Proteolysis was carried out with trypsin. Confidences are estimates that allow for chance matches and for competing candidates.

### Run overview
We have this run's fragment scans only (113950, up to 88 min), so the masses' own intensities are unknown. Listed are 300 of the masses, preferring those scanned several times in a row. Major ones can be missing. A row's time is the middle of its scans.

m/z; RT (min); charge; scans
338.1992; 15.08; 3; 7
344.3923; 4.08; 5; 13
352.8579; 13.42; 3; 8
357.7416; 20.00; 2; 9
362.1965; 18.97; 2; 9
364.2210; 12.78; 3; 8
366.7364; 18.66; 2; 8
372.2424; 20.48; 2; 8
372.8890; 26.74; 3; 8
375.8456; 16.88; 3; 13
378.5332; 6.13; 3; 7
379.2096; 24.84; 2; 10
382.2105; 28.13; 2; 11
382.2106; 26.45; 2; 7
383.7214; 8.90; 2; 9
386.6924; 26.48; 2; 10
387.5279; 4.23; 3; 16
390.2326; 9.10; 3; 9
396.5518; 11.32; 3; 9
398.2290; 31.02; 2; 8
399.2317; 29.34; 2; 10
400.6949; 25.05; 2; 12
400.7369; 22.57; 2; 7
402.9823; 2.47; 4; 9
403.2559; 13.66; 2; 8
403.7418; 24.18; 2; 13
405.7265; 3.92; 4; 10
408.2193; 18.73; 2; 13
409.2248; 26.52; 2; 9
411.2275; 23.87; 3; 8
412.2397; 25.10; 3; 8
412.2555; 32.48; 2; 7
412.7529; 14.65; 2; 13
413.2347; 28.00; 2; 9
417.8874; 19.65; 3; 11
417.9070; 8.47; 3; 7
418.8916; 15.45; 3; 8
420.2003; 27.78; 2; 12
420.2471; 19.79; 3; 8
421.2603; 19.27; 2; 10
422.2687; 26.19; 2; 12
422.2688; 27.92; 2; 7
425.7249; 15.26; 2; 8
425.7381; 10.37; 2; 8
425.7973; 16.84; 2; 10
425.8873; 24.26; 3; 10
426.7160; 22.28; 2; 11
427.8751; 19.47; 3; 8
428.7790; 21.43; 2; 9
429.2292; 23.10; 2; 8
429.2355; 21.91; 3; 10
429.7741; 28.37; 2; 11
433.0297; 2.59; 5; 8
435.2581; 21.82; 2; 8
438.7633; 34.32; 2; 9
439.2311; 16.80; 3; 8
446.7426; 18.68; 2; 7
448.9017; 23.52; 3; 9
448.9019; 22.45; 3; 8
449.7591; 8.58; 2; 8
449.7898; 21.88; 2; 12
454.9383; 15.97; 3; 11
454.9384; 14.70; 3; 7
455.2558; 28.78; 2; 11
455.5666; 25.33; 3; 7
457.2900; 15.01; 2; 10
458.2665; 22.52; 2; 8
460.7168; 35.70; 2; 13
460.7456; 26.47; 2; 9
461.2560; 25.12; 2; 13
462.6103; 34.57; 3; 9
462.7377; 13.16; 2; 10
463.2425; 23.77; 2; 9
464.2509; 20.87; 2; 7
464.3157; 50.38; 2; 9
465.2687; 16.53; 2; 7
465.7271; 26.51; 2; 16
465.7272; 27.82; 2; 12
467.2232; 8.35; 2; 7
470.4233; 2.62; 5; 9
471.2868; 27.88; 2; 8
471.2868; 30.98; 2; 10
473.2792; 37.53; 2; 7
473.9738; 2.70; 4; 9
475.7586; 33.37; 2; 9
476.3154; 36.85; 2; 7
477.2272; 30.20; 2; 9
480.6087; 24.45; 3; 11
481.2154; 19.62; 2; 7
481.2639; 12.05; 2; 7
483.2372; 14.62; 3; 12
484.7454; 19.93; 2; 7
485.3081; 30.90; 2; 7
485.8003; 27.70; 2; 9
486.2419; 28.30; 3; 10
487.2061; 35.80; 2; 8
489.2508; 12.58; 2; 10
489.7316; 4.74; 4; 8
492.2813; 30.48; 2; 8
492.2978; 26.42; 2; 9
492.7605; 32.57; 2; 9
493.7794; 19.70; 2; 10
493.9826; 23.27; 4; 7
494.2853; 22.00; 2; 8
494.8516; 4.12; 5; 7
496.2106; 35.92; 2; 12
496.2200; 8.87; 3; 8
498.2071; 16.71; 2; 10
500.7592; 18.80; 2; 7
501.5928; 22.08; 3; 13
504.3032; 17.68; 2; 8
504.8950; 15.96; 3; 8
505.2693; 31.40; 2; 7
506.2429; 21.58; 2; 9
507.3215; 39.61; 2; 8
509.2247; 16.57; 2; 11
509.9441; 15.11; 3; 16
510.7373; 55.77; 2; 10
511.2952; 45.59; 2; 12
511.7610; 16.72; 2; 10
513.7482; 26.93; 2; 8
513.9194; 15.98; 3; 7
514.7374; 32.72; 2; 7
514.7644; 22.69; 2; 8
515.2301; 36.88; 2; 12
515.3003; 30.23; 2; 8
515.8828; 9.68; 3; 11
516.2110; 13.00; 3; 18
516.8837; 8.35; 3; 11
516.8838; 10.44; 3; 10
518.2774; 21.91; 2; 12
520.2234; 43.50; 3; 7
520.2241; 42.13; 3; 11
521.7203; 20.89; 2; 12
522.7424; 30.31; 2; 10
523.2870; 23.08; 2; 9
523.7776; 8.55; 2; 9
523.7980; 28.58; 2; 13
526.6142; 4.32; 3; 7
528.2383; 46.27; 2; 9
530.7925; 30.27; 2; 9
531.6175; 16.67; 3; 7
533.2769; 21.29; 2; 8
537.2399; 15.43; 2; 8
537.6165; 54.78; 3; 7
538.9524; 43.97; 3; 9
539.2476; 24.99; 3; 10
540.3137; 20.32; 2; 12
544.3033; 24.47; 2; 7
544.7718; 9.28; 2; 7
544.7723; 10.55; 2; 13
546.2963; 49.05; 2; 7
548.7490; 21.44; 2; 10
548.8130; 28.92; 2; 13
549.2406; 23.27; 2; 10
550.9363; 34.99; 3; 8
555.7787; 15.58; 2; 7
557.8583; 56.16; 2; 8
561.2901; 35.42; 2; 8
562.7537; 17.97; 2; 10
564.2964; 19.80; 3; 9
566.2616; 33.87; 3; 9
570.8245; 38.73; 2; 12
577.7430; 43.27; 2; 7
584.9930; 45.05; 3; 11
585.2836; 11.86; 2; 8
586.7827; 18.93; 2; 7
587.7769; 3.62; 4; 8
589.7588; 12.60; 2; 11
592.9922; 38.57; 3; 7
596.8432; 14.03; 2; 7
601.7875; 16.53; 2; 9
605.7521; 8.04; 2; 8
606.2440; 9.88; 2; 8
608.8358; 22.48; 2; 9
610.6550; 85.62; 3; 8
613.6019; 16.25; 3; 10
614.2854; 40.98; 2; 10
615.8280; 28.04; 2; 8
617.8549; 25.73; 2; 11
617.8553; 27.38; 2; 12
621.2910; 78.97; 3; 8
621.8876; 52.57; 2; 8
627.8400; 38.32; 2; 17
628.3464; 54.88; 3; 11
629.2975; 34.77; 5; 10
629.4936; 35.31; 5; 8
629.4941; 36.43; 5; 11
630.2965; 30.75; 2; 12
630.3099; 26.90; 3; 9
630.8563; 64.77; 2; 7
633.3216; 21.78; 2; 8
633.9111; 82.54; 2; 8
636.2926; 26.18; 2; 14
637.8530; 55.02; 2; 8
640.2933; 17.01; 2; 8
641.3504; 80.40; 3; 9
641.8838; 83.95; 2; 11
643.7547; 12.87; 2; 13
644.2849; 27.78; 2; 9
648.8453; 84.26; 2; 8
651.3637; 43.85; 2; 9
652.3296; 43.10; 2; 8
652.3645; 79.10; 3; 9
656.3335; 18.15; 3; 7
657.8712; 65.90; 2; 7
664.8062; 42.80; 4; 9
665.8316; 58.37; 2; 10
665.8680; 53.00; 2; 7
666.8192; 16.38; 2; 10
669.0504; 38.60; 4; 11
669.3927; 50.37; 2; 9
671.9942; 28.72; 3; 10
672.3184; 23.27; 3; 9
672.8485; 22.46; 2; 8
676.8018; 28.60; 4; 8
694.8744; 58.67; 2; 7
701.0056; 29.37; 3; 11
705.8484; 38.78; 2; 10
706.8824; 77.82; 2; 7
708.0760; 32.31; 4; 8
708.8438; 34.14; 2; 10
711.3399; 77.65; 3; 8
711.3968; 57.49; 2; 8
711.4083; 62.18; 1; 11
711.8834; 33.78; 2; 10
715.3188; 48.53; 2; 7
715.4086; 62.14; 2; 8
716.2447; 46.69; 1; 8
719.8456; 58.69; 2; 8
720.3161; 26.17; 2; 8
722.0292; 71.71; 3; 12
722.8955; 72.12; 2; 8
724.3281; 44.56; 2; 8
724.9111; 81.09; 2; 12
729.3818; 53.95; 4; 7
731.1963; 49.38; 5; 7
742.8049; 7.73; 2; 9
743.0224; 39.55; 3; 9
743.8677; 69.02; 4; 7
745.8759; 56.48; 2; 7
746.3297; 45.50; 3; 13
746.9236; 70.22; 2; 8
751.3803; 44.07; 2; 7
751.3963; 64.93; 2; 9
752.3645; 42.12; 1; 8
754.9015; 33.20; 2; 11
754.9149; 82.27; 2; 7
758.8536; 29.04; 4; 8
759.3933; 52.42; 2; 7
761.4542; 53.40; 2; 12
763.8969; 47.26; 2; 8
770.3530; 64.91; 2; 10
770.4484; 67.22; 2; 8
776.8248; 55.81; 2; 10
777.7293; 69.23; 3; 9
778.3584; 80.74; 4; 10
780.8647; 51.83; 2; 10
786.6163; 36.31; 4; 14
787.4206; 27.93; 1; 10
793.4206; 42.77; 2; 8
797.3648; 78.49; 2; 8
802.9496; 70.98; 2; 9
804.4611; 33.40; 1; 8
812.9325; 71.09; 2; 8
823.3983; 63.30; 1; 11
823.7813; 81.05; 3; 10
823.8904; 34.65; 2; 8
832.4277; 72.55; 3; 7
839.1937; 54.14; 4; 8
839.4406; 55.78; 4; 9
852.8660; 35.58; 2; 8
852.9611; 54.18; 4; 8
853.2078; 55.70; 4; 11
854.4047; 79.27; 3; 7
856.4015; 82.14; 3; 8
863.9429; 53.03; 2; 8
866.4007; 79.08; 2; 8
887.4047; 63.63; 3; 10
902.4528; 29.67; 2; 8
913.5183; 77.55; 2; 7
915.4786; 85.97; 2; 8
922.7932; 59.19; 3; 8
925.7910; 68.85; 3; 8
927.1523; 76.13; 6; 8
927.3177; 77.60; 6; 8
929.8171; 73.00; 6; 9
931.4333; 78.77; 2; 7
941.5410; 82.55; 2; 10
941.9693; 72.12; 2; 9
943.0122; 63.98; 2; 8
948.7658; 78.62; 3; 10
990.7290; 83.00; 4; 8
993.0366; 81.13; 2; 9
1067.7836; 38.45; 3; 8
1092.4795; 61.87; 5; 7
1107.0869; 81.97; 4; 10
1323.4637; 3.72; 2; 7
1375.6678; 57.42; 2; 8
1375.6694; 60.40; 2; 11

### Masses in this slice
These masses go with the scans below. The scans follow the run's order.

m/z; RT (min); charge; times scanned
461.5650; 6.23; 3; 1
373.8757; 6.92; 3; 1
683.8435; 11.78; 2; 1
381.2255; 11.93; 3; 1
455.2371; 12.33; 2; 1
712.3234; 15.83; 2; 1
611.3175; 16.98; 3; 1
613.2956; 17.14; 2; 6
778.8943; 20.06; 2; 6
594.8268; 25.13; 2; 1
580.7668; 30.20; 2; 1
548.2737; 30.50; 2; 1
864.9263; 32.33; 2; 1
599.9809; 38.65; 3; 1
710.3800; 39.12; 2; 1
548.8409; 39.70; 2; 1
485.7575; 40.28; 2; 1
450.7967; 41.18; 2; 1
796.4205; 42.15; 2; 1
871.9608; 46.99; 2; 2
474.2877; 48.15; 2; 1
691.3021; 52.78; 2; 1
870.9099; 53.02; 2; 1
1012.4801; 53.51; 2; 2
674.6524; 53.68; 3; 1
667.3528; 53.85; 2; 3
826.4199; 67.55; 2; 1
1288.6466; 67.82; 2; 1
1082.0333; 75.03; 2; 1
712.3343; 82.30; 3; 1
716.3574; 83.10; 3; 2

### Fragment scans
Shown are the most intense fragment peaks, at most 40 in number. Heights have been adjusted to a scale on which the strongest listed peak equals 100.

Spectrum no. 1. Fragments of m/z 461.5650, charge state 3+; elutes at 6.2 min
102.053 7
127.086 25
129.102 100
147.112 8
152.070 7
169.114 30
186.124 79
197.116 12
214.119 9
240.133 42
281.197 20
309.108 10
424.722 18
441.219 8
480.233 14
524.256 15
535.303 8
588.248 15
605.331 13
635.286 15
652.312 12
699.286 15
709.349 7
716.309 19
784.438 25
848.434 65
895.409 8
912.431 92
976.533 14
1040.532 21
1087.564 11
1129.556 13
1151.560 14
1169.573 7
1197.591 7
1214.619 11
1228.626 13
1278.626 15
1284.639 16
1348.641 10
Interpretation: NVEKPVQM(ox)M(ox)FK (prob. 99%)
Interpreted peaks: {"129.102": "y1-H2O", "147.112": "y1", "186.124": "a2", "214.119": "b2", "441.219": "y3", "524.256": "y4-CH4SO", "588.248": "y4", "652.312": "y5-CH4SO", "699.286": "y5-NH3", "716.309": "y5", "848.434": "y7-CH4SO", "895.409": "y7-NH3", "912.431": "y7", "976.533": "y8-CH4SO", "1040.532": "y8", "1151.560": "y9-H2O", "1169.573": "y9"}

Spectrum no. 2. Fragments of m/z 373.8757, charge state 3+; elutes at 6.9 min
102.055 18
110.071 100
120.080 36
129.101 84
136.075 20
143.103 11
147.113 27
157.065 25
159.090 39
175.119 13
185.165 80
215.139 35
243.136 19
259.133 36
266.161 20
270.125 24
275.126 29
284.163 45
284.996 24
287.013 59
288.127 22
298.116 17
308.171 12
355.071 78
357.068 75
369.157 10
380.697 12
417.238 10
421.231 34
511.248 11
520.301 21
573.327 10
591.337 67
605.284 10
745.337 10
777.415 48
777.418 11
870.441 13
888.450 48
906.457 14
Interpretation: VIEWAVHHK with an M+1 precursor (prob. 99%)
Interpreted peaks: {"102.055": "imm(E)", "110.071": "imm(H)", "129.101": "y1-H2O", "147.113": "y1", "159.090": "imm(W)", "185.165": "a2", "266.161": "y2-H2O", "308.171": "int(AVH)", "380.697": "y6-NH3 2+", "421.231": "y3", "520.301": "y4", "591.337": "y5", "777.415": "y6", "888.450": "y7-H2O", "906.457": "y7"}

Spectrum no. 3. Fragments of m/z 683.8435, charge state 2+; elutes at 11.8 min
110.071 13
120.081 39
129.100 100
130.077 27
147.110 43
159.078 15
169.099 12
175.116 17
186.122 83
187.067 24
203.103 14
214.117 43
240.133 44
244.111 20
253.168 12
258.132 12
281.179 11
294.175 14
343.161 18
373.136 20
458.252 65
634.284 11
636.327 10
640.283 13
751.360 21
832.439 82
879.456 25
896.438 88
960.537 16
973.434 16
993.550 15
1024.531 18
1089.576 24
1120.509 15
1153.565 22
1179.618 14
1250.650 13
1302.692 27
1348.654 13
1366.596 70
Relative to scan 1, the neutral mass is about 16.00 Da lighter. The peaks in common include that scan's b2 and y1. Shifted by that mass: scan 1's y7 to 896.438, y8 to 1024.531, y9 to 1153.565.
Interpretation: NVEKPVQM(ox)MFK (prob. 50%); NVEKPVQMM(ox)FK (prob. 40%)
Interpreted peaks for the leading candidate: {"120.081": "imm(F)", "129.100": "y1-H2O", "147.110": "y1", "186.122": "a2", "214.117": "b2", "343.161": "b3", "832.439": "y7-CH4SO", "896.438": "y7", "960.537": "y8-CH4SO", "1024.531": "y8", "1089.576": "y9-CH4SO", "1153.565": "y9"}

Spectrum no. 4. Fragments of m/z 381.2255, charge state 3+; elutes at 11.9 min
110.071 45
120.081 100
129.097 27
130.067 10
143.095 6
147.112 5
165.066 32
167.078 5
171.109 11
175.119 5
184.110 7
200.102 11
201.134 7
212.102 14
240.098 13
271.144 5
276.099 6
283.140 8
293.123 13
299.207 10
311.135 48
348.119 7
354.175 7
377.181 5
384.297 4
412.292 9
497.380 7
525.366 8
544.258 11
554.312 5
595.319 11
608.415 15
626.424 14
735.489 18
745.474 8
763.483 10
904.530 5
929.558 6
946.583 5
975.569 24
Interpretation: no confident match

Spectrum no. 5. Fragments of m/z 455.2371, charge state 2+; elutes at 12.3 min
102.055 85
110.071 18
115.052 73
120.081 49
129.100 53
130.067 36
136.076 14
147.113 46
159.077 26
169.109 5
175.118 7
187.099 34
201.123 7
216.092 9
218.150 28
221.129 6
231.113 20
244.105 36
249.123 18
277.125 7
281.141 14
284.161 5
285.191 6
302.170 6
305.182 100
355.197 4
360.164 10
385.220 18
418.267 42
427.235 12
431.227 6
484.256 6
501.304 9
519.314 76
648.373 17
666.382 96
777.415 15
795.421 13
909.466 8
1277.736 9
Interpretation: GGEFTISAK (prob. 99%)
Interpreted peaks: {"102.055": "imm(E)", "115.052": "b2", "120.081": "imm(F)", "147.113": "y1", "159.077": "int(SA)", "201.123": "y2-NH3", "218.150": "y2", "221.129": "int(FT-CO)", "231.113": "int(FT-H2O)", "249.123": "int(FT)", "284.161": "int(TIS-H2O)", "302.170": "int(TIS)", "305.182": "y3", "418.267": "y4", "501.304": "y5-H2O", "519.314": "y5", "648.373": "y6-H2O", "666.382": "y6", "777.415": "y7-H2O", "795.421": "y7", "909.466": "p"}

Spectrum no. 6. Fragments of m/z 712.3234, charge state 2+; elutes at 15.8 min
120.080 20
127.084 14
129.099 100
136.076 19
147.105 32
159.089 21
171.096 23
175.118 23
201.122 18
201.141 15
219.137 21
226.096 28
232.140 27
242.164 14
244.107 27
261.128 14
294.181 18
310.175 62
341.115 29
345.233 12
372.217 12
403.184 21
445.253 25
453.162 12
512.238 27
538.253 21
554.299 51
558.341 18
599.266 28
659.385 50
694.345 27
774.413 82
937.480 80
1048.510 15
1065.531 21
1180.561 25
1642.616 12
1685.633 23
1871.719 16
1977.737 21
Interpretation: ENDQYDTLNVGR (prob. 99%)
Interpreted peaks: {"136.076": "imm(Y)", "175.118": "y1", "232.140": "y2", "341.115": "b3-H2O", "445.253": "y4", "558.341": "y5", "659.385": "y6", "774.413": "y7", "937.480": "y8", "1048.510": "y9-NH3", "1065.531": "y9", "1180.561": "y10"}

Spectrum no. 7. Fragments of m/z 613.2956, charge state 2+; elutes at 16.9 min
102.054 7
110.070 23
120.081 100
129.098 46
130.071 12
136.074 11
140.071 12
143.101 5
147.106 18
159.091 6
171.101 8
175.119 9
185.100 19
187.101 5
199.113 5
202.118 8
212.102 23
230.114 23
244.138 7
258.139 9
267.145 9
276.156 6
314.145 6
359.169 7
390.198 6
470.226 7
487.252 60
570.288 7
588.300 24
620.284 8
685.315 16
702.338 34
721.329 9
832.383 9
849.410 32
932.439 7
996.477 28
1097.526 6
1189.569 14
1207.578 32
Interpretation: QTFFNTPNEK (prob. 99%)
Interpreted peaks: {"102.054": "imm(E)", "120.081": "imm(F)", "202.118": "a2", "212.102": "b2-H2O", "230.114": "b2", "276.156": "y2", "359.169": "b3-H2O", "390.198": "y3", "470.226": "y4-NH3", "487.252": "y4", "570.288": "y5-H2O", "588.300": "y5", "620.284": "b5-H2O", "685.315": "y6-NH3", "702.338": "y6", "721.329": "b6-H2O", "832.383": "y7-NH3", "849.410": "y7", "996.477": "y8", "1097.526": "y9"}

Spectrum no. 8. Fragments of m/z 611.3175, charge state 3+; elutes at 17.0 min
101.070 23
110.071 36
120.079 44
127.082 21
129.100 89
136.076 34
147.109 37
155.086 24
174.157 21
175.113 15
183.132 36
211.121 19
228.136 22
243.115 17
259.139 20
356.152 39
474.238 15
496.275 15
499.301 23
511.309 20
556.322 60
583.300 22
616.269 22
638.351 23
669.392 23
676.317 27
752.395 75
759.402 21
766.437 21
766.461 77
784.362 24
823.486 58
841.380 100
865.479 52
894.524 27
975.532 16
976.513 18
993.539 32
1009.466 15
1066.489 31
Interpretation: DRGETGPAGPAGPIGPVGAR (prob. 99%)
Interpreted peaks: {"228.136": "int(VGA)", "499.301": "y5", "556.322": "y6", "616.269": "b6", "669.392": "y7", "752.395": "y17 2+", "766.461": "y8", "784.362": "b8", "823.486": "y9", "841.380": "b9", "894.524": "y10", "1009.466": "b11", "1066.489": "b12"}

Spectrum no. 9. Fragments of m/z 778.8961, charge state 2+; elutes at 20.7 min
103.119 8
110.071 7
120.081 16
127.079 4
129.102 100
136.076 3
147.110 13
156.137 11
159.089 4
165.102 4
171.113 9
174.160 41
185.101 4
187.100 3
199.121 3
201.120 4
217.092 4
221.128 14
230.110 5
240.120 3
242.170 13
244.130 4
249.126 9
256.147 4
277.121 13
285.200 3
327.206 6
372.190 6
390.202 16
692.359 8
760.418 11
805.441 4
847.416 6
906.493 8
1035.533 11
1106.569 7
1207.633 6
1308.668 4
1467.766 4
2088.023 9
Interpretation: TFTTAETITNATSAK (prob. 99%)
Interpreted peaks: {"120.081": "imm(F)", "129.102": "y1-H2O", "147.110": "y1", "201.120": "y2-NH3", "221.128": "a2", "249.126": "b2", "692.359": "y7", "805.441": "y8", "847.416": "b8-H2O", "906.493": "y9", "1035.533": "y10", "1106.569": "y11", "1207.633": "y12", "1308.668": "y13"}

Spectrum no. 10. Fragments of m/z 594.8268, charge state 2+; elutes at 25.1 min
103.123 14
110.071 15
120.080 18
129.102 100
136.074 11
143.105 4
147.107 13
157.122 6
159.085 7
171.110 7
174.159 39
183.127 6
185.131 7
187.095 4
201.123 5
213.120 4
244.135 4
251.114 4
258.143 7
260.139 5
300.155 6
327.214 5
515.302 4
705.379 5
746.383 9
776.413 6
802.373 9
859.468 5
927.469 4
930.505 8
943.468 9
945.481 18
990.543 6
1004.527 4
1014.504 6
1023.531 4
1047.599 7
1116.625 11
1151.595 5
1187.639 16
Interpretation: TGVAISFIHDK with an M+1 precursor (prob. 75%); none of these (prob. 25%)
Interpreted peaks: {"110.071": "imm(H)", "120.080": "imm(F)", "129.102": "y1-H2O", "258.143": "b3", "746.383": "y6", "859.468": "y7", "930.505": "y8", "1023.531": "b10-H2O", "1187.639": "p"}

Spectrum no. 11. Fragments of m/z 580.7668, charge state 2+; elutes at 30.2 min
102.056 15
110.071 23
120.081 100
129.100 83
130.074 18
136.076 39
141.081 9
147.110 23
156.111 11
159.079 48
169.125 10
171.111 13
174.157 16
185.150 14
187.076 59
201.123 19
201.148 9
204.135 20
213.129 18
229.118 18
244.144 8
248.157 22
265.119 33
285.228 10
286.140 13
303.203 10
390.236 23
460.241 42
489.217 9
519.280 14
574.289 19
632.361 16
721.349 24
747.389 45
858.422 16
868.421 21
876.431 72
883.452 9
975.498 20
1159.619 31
Interpretation: EYFFNPDTK (prob. 99%)
Interpreted peaks: {"102.056": "a1", "120.081": "imm(F)", "136.076": "imm(Y)", "248.157": "y2", "265.119": "a2", "460.241": "y4", "574.289": "y5", "721.349": "y6", "868.421": "y7"}

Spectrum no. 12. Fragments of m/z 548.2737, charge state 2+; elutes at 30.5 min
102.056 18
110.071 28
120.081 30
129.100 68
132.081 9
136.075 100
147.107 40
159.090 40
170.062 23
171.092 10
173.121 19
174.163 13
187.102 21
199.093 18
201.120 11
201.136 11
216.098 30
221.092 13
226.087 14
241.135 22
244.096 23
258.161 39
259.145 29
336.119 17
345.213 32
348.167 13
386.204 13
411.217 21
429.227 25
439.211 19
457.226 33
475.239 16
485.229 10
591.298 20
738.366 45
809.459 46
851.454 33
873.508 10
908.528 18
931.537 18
Interpretation: NELFDESLK with an M+1 precursor (prob. 70%); none of these (prob. 30%)
Interpreted peaks: {"102.056": "imm(E)", "120.081": "imm(F)", "216.098": "a2", "244.096": "b2", "591.298": "y5", "738.366": "y6", "851.454": "y7"}

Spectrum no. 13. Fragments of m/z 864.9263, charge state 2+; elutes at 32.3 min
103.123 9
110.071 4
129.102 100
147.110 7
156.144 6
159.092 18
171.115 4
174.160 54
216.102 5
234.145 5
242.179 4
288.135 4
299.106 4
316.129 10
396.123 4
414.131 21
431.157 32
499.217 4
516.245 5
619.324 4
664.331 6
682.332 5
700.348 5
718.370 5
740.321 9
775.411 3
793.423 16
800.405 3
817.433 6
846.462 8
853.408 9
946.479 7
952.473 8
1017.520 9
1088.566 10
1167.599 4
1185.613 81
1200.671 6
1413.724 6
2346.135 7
Interpretation: WEDLPAAEQQDIVSK (prob. 99%)
Interpreted peaks: {"129.102": "y1-H2O", "159.092": "imm(W)", "234.145": "y2", "288.135": "a2", "316.129": "b2", "431.157": "b3", "946.479": "y8", "1017.520": "y9", "1088.566": "y10", "1167.599": "y11-H2O", "1185.613": "y11", "1413.724": "y13"}

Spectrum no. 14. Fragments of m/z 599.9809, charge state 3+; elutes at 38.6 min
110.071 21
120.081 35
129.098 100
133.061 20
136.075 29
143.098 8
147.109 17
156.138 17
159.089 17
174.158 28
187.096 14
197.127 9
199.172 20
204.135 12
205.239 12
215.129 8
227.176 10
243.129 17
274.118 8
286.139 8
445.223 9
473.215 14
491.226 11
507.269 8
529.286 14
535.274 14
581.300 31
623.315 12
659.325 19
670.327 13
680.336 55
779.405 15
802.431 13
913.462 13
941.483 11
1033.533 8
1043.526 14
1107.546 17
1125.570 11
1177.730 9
Interpretation: IIVDAYGGASAVGGGAFSGK with an M+1 precursor (prob. 90%)
Interpreted peaks: {"120.081": "imm(F)", "136.075": "imm(Y)", "204.135": "y2", "227.176": "b2", "286.139": "int(VDA)", "623.315": "y7", "680.336": "y8", "779.405": "y9"}

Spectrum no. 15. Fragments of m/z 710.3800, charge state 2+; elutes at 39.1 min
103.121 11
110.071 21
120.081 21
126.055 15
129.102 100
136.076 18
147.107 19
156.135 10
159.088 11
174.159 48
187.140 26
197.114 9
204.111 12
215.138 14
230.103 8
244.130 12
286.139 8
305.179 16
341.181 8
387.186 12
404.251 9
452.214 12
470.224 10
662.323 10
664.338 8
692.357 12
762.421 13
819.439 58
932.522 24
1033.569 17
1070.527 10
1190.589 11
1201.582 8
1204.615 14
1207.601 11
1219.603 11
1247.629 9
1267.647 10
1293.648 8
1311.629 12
Interpretation: GDLTTIGGAMVVTGK (prob. 99%)
Interpreted peaks: {"129.102": "y1-H2O", "286.139": "b3", "305.179": "y3", "387.186": "b4", "404.251": "y4", "470.224": "b5-H2O", "762.421": "y8", "819.439": "y9", "932.522": "y10", "1033.569": "y11"}

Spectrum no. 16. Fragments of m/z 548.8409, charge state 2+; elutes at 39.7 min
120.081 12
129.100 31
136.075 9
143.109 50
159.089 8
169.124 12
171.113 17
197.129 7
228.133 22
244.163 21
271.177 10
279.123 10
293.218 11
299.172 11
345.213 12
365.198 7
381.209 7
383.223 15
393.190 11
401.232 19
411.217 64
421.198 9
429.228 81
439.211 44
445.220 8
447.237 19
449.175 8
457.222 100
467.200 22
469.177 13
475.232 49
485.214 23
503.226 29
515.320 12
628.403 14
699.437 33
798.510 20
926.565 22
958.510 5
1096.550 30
Interpretation: GLGAVALGITPK (prob. 99%)
Interpreted peaks: {"171.113": "b2", "228.133": "b3", "244.163": "y2", "271.177": "a4", "299.172": "b4", "345.213": "y3", "515.320": "y5", "628.403": "y6", "699.437": "y7", "798.510": "y8", "926.565": "y10"}

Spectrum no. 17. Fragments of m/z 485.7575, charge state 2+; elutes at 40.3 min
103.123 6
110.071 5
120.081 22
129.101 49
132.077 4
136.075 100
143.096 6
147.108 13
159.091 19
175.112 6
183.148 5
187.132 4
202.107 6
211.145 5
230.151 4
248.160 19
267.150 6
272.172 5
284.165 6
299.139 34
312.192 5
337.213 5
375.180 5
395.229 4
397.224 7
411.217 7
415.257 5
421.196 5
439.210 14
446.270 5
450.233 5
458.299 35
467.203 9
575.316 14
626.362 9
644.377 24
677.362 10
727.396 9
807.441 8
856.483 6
Interpretation: YYWPLTK (prob. 99%)
Interpreted peaks: {"129.101": "y1-H2O", "136.075": "imm(Y)", "159.091": "imm(W)", "183.148": "int(PL-CO)", "211.145": "int(PL)", "230.151": "y2-H2O", "248.160": "y2", "299.139": "a2", "312.192": "int(PLT)", "397.224": "int(WPL)", "458.299": "y4", "626.362": "y5-H2O", "644.377": "y5", "807.441": "y6"}

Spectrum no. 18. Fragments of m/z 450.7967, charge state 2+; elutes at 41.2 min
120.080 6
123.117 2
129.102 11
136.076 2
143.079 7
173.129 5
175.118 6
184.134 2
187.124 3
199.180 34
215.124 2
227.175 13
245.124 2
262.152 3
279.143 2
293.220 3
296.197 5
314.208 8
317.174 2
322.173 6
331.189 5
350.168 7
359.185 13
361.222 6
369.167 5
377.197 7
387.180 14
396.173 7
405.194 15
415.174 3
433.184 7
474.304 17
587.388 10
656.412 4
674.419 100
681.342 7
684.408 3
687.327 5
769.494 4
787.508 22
Interpretation: ILSILVSR (prob. 99%)
Interpreted peaks: {"175.118": "y1", "199.180": "a2", "227.175": "b2", "245.124": "y2-NH3", "262.152": "y2", "296.197": "b3-H2O", "314.208": "b3", "361.222": "y3", "474.304": "y4", "587.388": "y5", "656.412": "y6-H2O", "674.419": "y6", "769.494": "y7-H2O", "787.508": "y7"}

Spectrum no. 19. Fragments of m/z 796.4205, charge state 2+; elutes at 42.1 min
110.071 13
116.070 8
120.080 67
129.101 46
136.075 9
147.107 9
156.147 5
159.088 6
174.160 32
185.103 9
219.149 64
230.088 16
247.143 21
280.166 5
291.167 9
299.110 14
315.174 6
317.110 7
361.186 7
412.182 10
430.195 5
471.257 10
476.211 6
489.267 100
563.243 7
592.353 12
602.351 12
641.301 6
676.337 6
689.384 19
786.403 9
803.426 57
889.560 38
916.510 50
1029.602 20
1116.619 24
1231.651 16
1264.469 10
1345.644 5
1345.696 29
Interpretation: FVNDSLINSLPTGSK (prob. 99%)
Interpreted peaks: {"120.080": "imm(F)", "129.101": "y1-H2O", "219.149": "a2", "247.143": "b2", "291.167": "y3", "317.110": "int(NDS)", "361.186": "b3", "430.195": "int(NDSL)", "471.257": "y5-H2O", "476.211": "b4", "489.267": "y5", "563.243": "b5", "602.351": "y6", "676.337": "b6", "689.384": "y7", "786.403": "y8-NH3", "803.426": "y8", "916.510": "y9", "1029.602": "y10", "1116.619": "y11", "1231.651": "y12", "1345.696": "y13"}

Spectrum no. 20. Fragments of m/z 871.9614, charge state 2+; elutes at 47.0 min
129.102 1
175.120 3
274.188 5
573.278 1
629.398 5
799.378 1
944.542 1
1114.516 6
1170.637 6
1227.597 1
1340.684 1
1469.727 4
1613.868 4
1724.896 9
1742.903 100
Interpretation: EWTRPESLDLLEVR (prob. 99%)
Interpreted peaks: {"175.120": "y1", "274.188": "y2", "573.278": "b4", "629.398": "y5", "799.378": "b6", "944.542": "y8", "1114.516": "b9", "1170.637": "y10", "1227.597": "b10", "1340.684": "b11", "1469.727": "b12", "1613.868": "y13", "1742.903": "p"}

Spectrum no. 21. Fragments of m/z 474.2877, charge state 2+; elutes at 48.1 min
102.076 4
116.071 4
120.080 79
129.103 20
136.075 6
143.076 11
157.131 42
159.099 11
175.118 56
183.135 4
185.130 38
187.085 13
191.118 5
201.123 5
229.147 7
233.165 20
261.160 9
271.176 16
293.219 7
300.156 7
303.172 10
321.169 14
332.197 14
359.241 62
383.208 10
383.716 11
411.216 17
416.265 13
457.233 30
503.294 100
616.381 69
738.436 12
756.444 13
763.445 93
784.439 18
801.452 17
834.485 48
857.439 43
Interpretation: LAFLSLGAR (prob. 99%)
Interpreted peaks: {"120.080": "imm(F)", "157.131": "a2", "175.118": "y1", "185.130": "b2", "201.123": "int(LS)", "233.165": "int(FL-CO)", "261.160": "int(FL)", "303.172": "y3", "332.197": "b3", "416.265": "y4", "503.294": "y5", "616.381": "y6", "763.445": "y7", "834.485": "y8"}

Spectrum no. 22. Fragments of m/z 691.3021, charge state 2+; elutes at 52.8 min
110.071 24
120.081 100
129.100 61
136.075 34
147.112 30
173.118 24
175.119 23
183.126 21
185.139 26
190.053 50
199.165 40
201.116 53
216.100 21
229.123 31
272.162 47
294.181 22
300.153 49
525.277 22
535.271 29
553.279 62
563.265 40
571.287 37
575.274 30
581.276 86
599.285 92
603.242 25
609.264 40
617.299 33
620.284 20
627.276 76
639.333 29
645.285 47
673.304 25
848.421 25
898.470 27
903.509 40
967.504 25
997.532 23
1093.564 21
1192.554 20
Interpretation: (ac)-M(ox)NTEYDYLFK (prob. 90%)
Interpreted peaks: {"120.081": "imm(F)", "136.075": "imm(Y)", "147.112": "y1", "190.053": "b1", "294.181": "y2", "848.421": "y6", "1192.554": "y9"}

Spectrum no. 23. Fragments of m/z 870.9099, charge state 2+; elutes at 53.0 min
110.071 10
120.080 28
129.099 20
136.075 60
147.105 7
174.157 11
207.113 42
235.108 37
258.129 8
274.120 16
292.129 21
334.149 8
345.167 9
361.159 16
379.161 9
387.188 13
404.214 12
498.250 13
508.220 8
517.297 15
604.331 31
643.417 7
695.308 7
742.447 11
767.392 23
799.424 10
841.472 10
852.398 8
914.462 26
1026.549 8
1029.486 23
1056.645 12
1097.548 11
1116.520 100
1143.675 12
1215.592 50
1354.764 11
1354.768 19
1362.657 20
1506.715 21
Interpretation: YAGSFVSDFYSLQEK (prob. 99%)
Interpreted peaks: {"120.080": "imm(F)", "136.075": "imm(Y)", "207.113": "a2", "235.108": "b2", "274.120": "b3-H2O", "292.129": "b3", "379.161": "b4", "387.188": "y3-NH3", "404.214": "y3", "508.220": "b5-H2O", "517.297": "y4", "604.331": "y5", "767.392": "y6", "914.462": "y7", "1029.486": "y8", "1116.520": "y9", "1215.592": "y10", "1362.657": "y11", "1506.715": "y13"}

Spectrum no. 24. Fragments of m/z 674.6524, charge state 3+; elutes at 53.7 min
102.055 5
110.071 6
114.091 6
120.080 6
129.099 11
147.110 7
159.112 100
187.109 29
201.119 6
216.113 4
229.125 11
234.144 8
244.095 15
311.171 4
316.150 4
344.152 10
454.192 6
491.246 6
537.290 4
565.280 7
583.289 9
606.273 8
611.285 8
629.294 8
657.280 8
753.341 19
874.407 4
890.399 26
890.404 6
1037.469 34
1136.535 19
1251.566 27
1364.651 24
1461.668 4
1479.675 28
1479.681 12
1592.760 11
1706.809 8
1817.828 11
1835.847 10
Interpretation: SVENIDLDVFHFDEQSK (prob. 99%)
Interpreted peaks: {"102.055": "imm(E)", "110.071": "imm(H)", "120.080": "imm(F)", "159.112": "a2", "187.109": "b2", "234.144": "y2", "244.095": "int(EN)", "316.150": "b3", "491.246": "y4", "606.273": "y5", "753.341": "y6", "890.399": "y7", "1037.469": "y8", "1136.535": "y9", "1251.566": "y10", "1364.651": "y11", "1461.668": "y12-H2O", "1479.675": "y12", "1592.760": "y13", "1706.809": "y14", "1817.828": "y15-H2O", "1835.847": "y15"}

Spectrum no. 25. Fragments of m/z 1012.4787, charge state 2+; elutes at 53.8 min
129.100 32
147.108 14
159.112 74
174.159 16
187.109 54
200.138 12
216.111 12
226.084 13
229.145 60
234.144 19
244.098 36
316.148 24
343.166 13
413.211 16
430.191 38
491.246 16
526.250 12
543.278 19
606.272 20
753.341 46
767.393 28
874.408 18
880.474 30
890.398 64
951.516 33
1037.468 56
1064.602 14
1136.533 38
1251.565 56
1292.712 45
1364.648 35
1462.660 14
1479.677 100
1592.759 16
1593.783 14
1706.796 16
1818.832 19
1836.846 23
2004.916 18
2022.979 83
Interpretation: SVENIDLDVFHFDEQSK with an M+2 precursor (prob. 99%)
Interpreted peaks: {"159.112": "a2", "187.109": "b2", "234.144": "y2", "316.148": "b3", "430.191": "b4", "491.246": "y4", "526.250": "b5-NH3", "543.278": "b5", "606.272": "y5", "753.341": "y6", "890.398": "y7", "1037.468": "y8", "1136.533": "y9", "1251.565": "y10", "1364.648": "y11", "1462.660": "y12-NH3", "1479.677": "y12", "1592.759": "y13", "1706.796": "y14", "1818.832": "y15-NH3"}

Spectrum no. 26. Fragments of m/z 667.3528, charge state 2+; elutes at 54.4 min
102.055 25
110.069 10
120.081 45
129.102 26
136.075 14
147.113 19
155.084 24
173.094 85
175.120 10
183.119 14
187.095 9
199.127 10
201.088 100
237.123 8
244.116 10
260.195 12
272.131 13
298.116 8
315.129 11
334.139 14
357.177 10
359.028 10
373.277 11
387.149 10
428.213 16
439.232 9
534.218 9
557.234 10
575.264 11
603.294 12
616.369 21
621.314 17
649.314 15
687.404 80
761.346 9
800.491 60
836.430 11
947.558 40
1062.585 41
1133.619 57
Interpretation: AEADFLANELLK (prob. 99%)
Interpreted peaks: {"102.055": "imm(E)", "120.081": "imm(F)", "129.102": "y1-H2O", "147.113": "y1", "173.094": "a2", "201.088": "b2", "260.195": "y2", "315.129": "int(ANE)", "334.139": "int(ADF)", "357.177": "int(NEL)", "373.277": "y3", "387.149": "b4", "428.213": "int(LANE)", "534.218": "b5", "616.369": "y5", "687.404": "y6", "800.491": "y7", "947.558": "y8", "1062.585": "y9", "1133.619": "y10"}

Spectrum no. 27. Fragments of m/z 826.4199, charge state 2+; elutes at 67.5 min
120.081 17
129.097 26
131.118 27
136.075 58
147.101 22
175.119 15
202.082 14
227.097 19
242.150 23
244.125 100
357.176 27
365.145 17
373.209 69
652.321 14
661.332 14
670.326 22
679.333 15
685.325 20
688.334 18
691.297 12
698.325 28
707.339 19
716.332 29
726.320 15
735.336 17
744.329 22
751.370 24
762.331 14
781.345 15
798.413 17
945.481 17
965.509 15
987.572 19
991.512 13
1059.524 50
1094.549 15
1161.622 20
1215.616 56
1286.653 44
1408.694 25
Interpretation: unidentified

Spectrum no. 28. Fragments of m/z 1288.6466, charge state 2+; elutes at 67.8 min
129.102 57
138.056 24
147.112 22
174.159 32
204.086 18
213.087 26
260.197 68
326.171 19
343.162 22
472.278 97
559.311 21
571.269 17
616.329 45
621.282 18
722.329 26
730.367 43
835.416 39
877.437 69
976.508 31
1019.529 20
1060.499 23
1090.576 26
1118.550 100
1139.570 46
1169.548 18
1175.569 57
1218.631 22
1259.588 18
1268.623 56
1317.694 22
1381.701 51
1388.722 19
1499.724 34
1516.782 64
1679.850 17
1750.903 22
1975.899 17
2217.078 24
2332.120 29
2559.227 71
Interpretation: SINPDEAVAYGAAVQAAILTGDQSSK (prob. 90%)
Interpreted peaks: {"129.102": "y1-H2O", "147.112": "y1", "621.282": "y6", "722.329": "y7", "835.416": "y8", "1019.529": "y10", "1060.499": "b10", "1090.576": "y11", "1218.631": "y12", "1259.588": "b13", "1317.694": "y13", "1388.722": "y14", "1516.782": "y16", "1679.850": "y17", "1750.903": "y18"}

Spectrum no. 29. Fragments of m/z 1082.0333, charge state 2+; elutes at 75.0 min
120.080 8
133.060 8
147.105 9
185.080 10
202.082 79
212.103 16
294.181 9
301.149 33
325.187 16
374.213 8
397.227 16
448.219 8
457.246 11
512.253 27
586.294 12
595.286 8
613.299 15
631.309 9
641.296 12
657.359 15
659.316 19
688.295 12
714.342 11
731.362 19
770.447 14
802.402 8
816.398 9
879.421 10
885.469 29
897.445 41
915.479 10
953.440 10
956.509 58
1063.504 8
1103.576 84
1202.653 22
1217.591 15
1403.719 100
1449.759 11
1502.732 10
Interpretation: MLIGM(ox)VDAVFADVAQPDQAR (prob. 85%); none of these (prob. 15%)
Interpreted peaks: {"120.080": "imm(F)", "374.213": "y3", "397.227": "b4-H2O", "586.294": "y5", "714.342": "y6", "1217.591": "y11", "1502.732": "y14"}

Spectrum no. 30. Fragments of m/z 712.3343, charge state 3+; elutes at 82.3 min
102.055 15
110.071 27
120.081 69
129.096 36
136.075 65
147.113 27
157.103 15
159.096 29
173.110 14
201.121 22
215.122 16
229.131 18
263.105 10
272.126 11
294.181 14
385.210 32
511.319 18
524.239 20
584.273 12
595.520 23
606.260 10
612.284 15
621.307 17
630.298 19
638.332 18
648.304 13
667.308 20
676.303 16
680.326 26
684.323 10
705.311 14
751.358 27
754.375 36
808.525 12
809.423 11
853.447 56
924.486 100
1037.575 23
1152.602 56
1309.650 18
Interpretation: FDVDEVLYSSDLAGVFDDK with an M+1 precursor (prob. 90%)
Interpreted peaks: {"102.055": "imm(E)", "120.081": "imm(F)", "136.075": "imm(Y)", "147.113": "y1", "263.105": "b2", "524.239": "y4", "680.326": "y6", "705.311": "b6", "751.358": "y7"}

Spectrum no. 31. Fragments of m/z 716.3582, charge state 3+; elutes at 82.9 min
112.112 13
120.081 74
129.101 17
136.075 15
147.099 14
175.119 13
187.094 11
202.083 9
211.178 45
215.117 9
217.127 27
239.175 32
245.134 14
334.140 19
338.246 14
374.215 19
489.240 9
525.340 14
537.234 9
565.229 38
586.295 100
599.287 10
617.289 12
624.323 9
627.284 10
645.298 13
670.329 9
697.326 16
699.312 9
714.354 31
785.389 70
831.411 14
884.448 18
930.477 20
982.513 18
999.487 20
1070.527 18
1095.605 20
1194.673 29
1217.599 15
Relative to scan 29, this peptide measures about 16.00 Da lighter. Shared peaks include scan 29's y3, y5, y6 and y11.
Interpretation: MLIGMVDAVFADVAQPDQAR (prob. 99%)
Interpreted peaks: {"120.081": "imm(F)", "175.119": "y1", "245.134": "b2", "334.140": "int(FAD)", "374.215": "y3", "489.240": "y4", "586.295": "y5", "697.326": "y6-NH3", "714.354": "y6", "785.389": "y7", "831.411": "b8", "930.477": "b9", "999.487": "y9", "1070.527": "y10", "1217.599": "y11"}

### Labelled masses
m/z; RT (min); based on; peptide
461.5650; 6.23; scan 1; NVEKPVQM(ox)M(ox)FK
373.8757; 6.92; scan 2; VIEWAVHHK with an M+1 precursor
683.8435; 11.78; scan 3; NVEKPVQM(ox)MFK (site uncertain)
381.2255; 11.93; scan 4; unknown
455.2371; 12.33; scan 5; GGEFTISAK
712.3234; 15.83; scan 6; ENDQYDTLNVGR
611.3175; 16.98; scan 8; DRGETGPAGPAGPIGPVGAR
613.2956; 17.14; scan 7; QTFFNTPNEK
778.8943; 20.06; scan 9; TFTTAETITNATSAK
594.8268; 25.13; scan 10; TGVAISFIHDK with an M+1 precursor (uncertain)
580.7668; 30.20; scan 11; EYFFNPDTK
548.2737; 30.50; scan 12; NELFDESLK with an M+1 precursor (uncertain)
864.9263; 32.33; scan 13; WEDLPAAEQQDIVSK
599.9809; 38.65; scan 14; IIVDAYGGASAVGGGAFSGK with an M+1 precursor
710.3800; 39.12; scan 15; GDLTTIGGAMVVTGK
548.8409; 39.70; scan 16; GLGAVALGITPK
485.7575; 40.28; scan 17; YYWPLTK
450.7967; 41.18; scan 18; ILSILVSR
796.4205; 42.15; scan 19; FVNDSLINSLPTGSK
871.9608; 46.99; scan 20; EWTRPESLDLLEVR
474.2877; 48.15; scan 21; LAFLSLGAR
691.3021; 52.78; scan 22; (ac)-M(ox)NTEYDYLFK
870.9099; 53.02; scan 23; YAGSFVSDFYSLQEK
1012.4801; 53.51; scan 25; SVENIDLDVFHFDEQSK with an M+2 precursor
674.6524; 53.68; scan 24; SVENIDLDVFHFDEQSK
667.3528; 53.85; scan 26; AEADFLANELLK
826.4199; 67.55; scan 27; unknown
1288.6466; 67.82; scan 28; SINPDEAVAYGAAVQAAILTGDQSSK
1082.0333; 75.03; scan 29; MLIGM(ox)VDAVFADVAQPDQAR
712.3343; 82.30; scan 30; FDVDEVLYSSDLAGVFDDK with an M+1 precursor
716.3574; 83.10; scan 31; MLIGMVDAVFADVAQPDQAR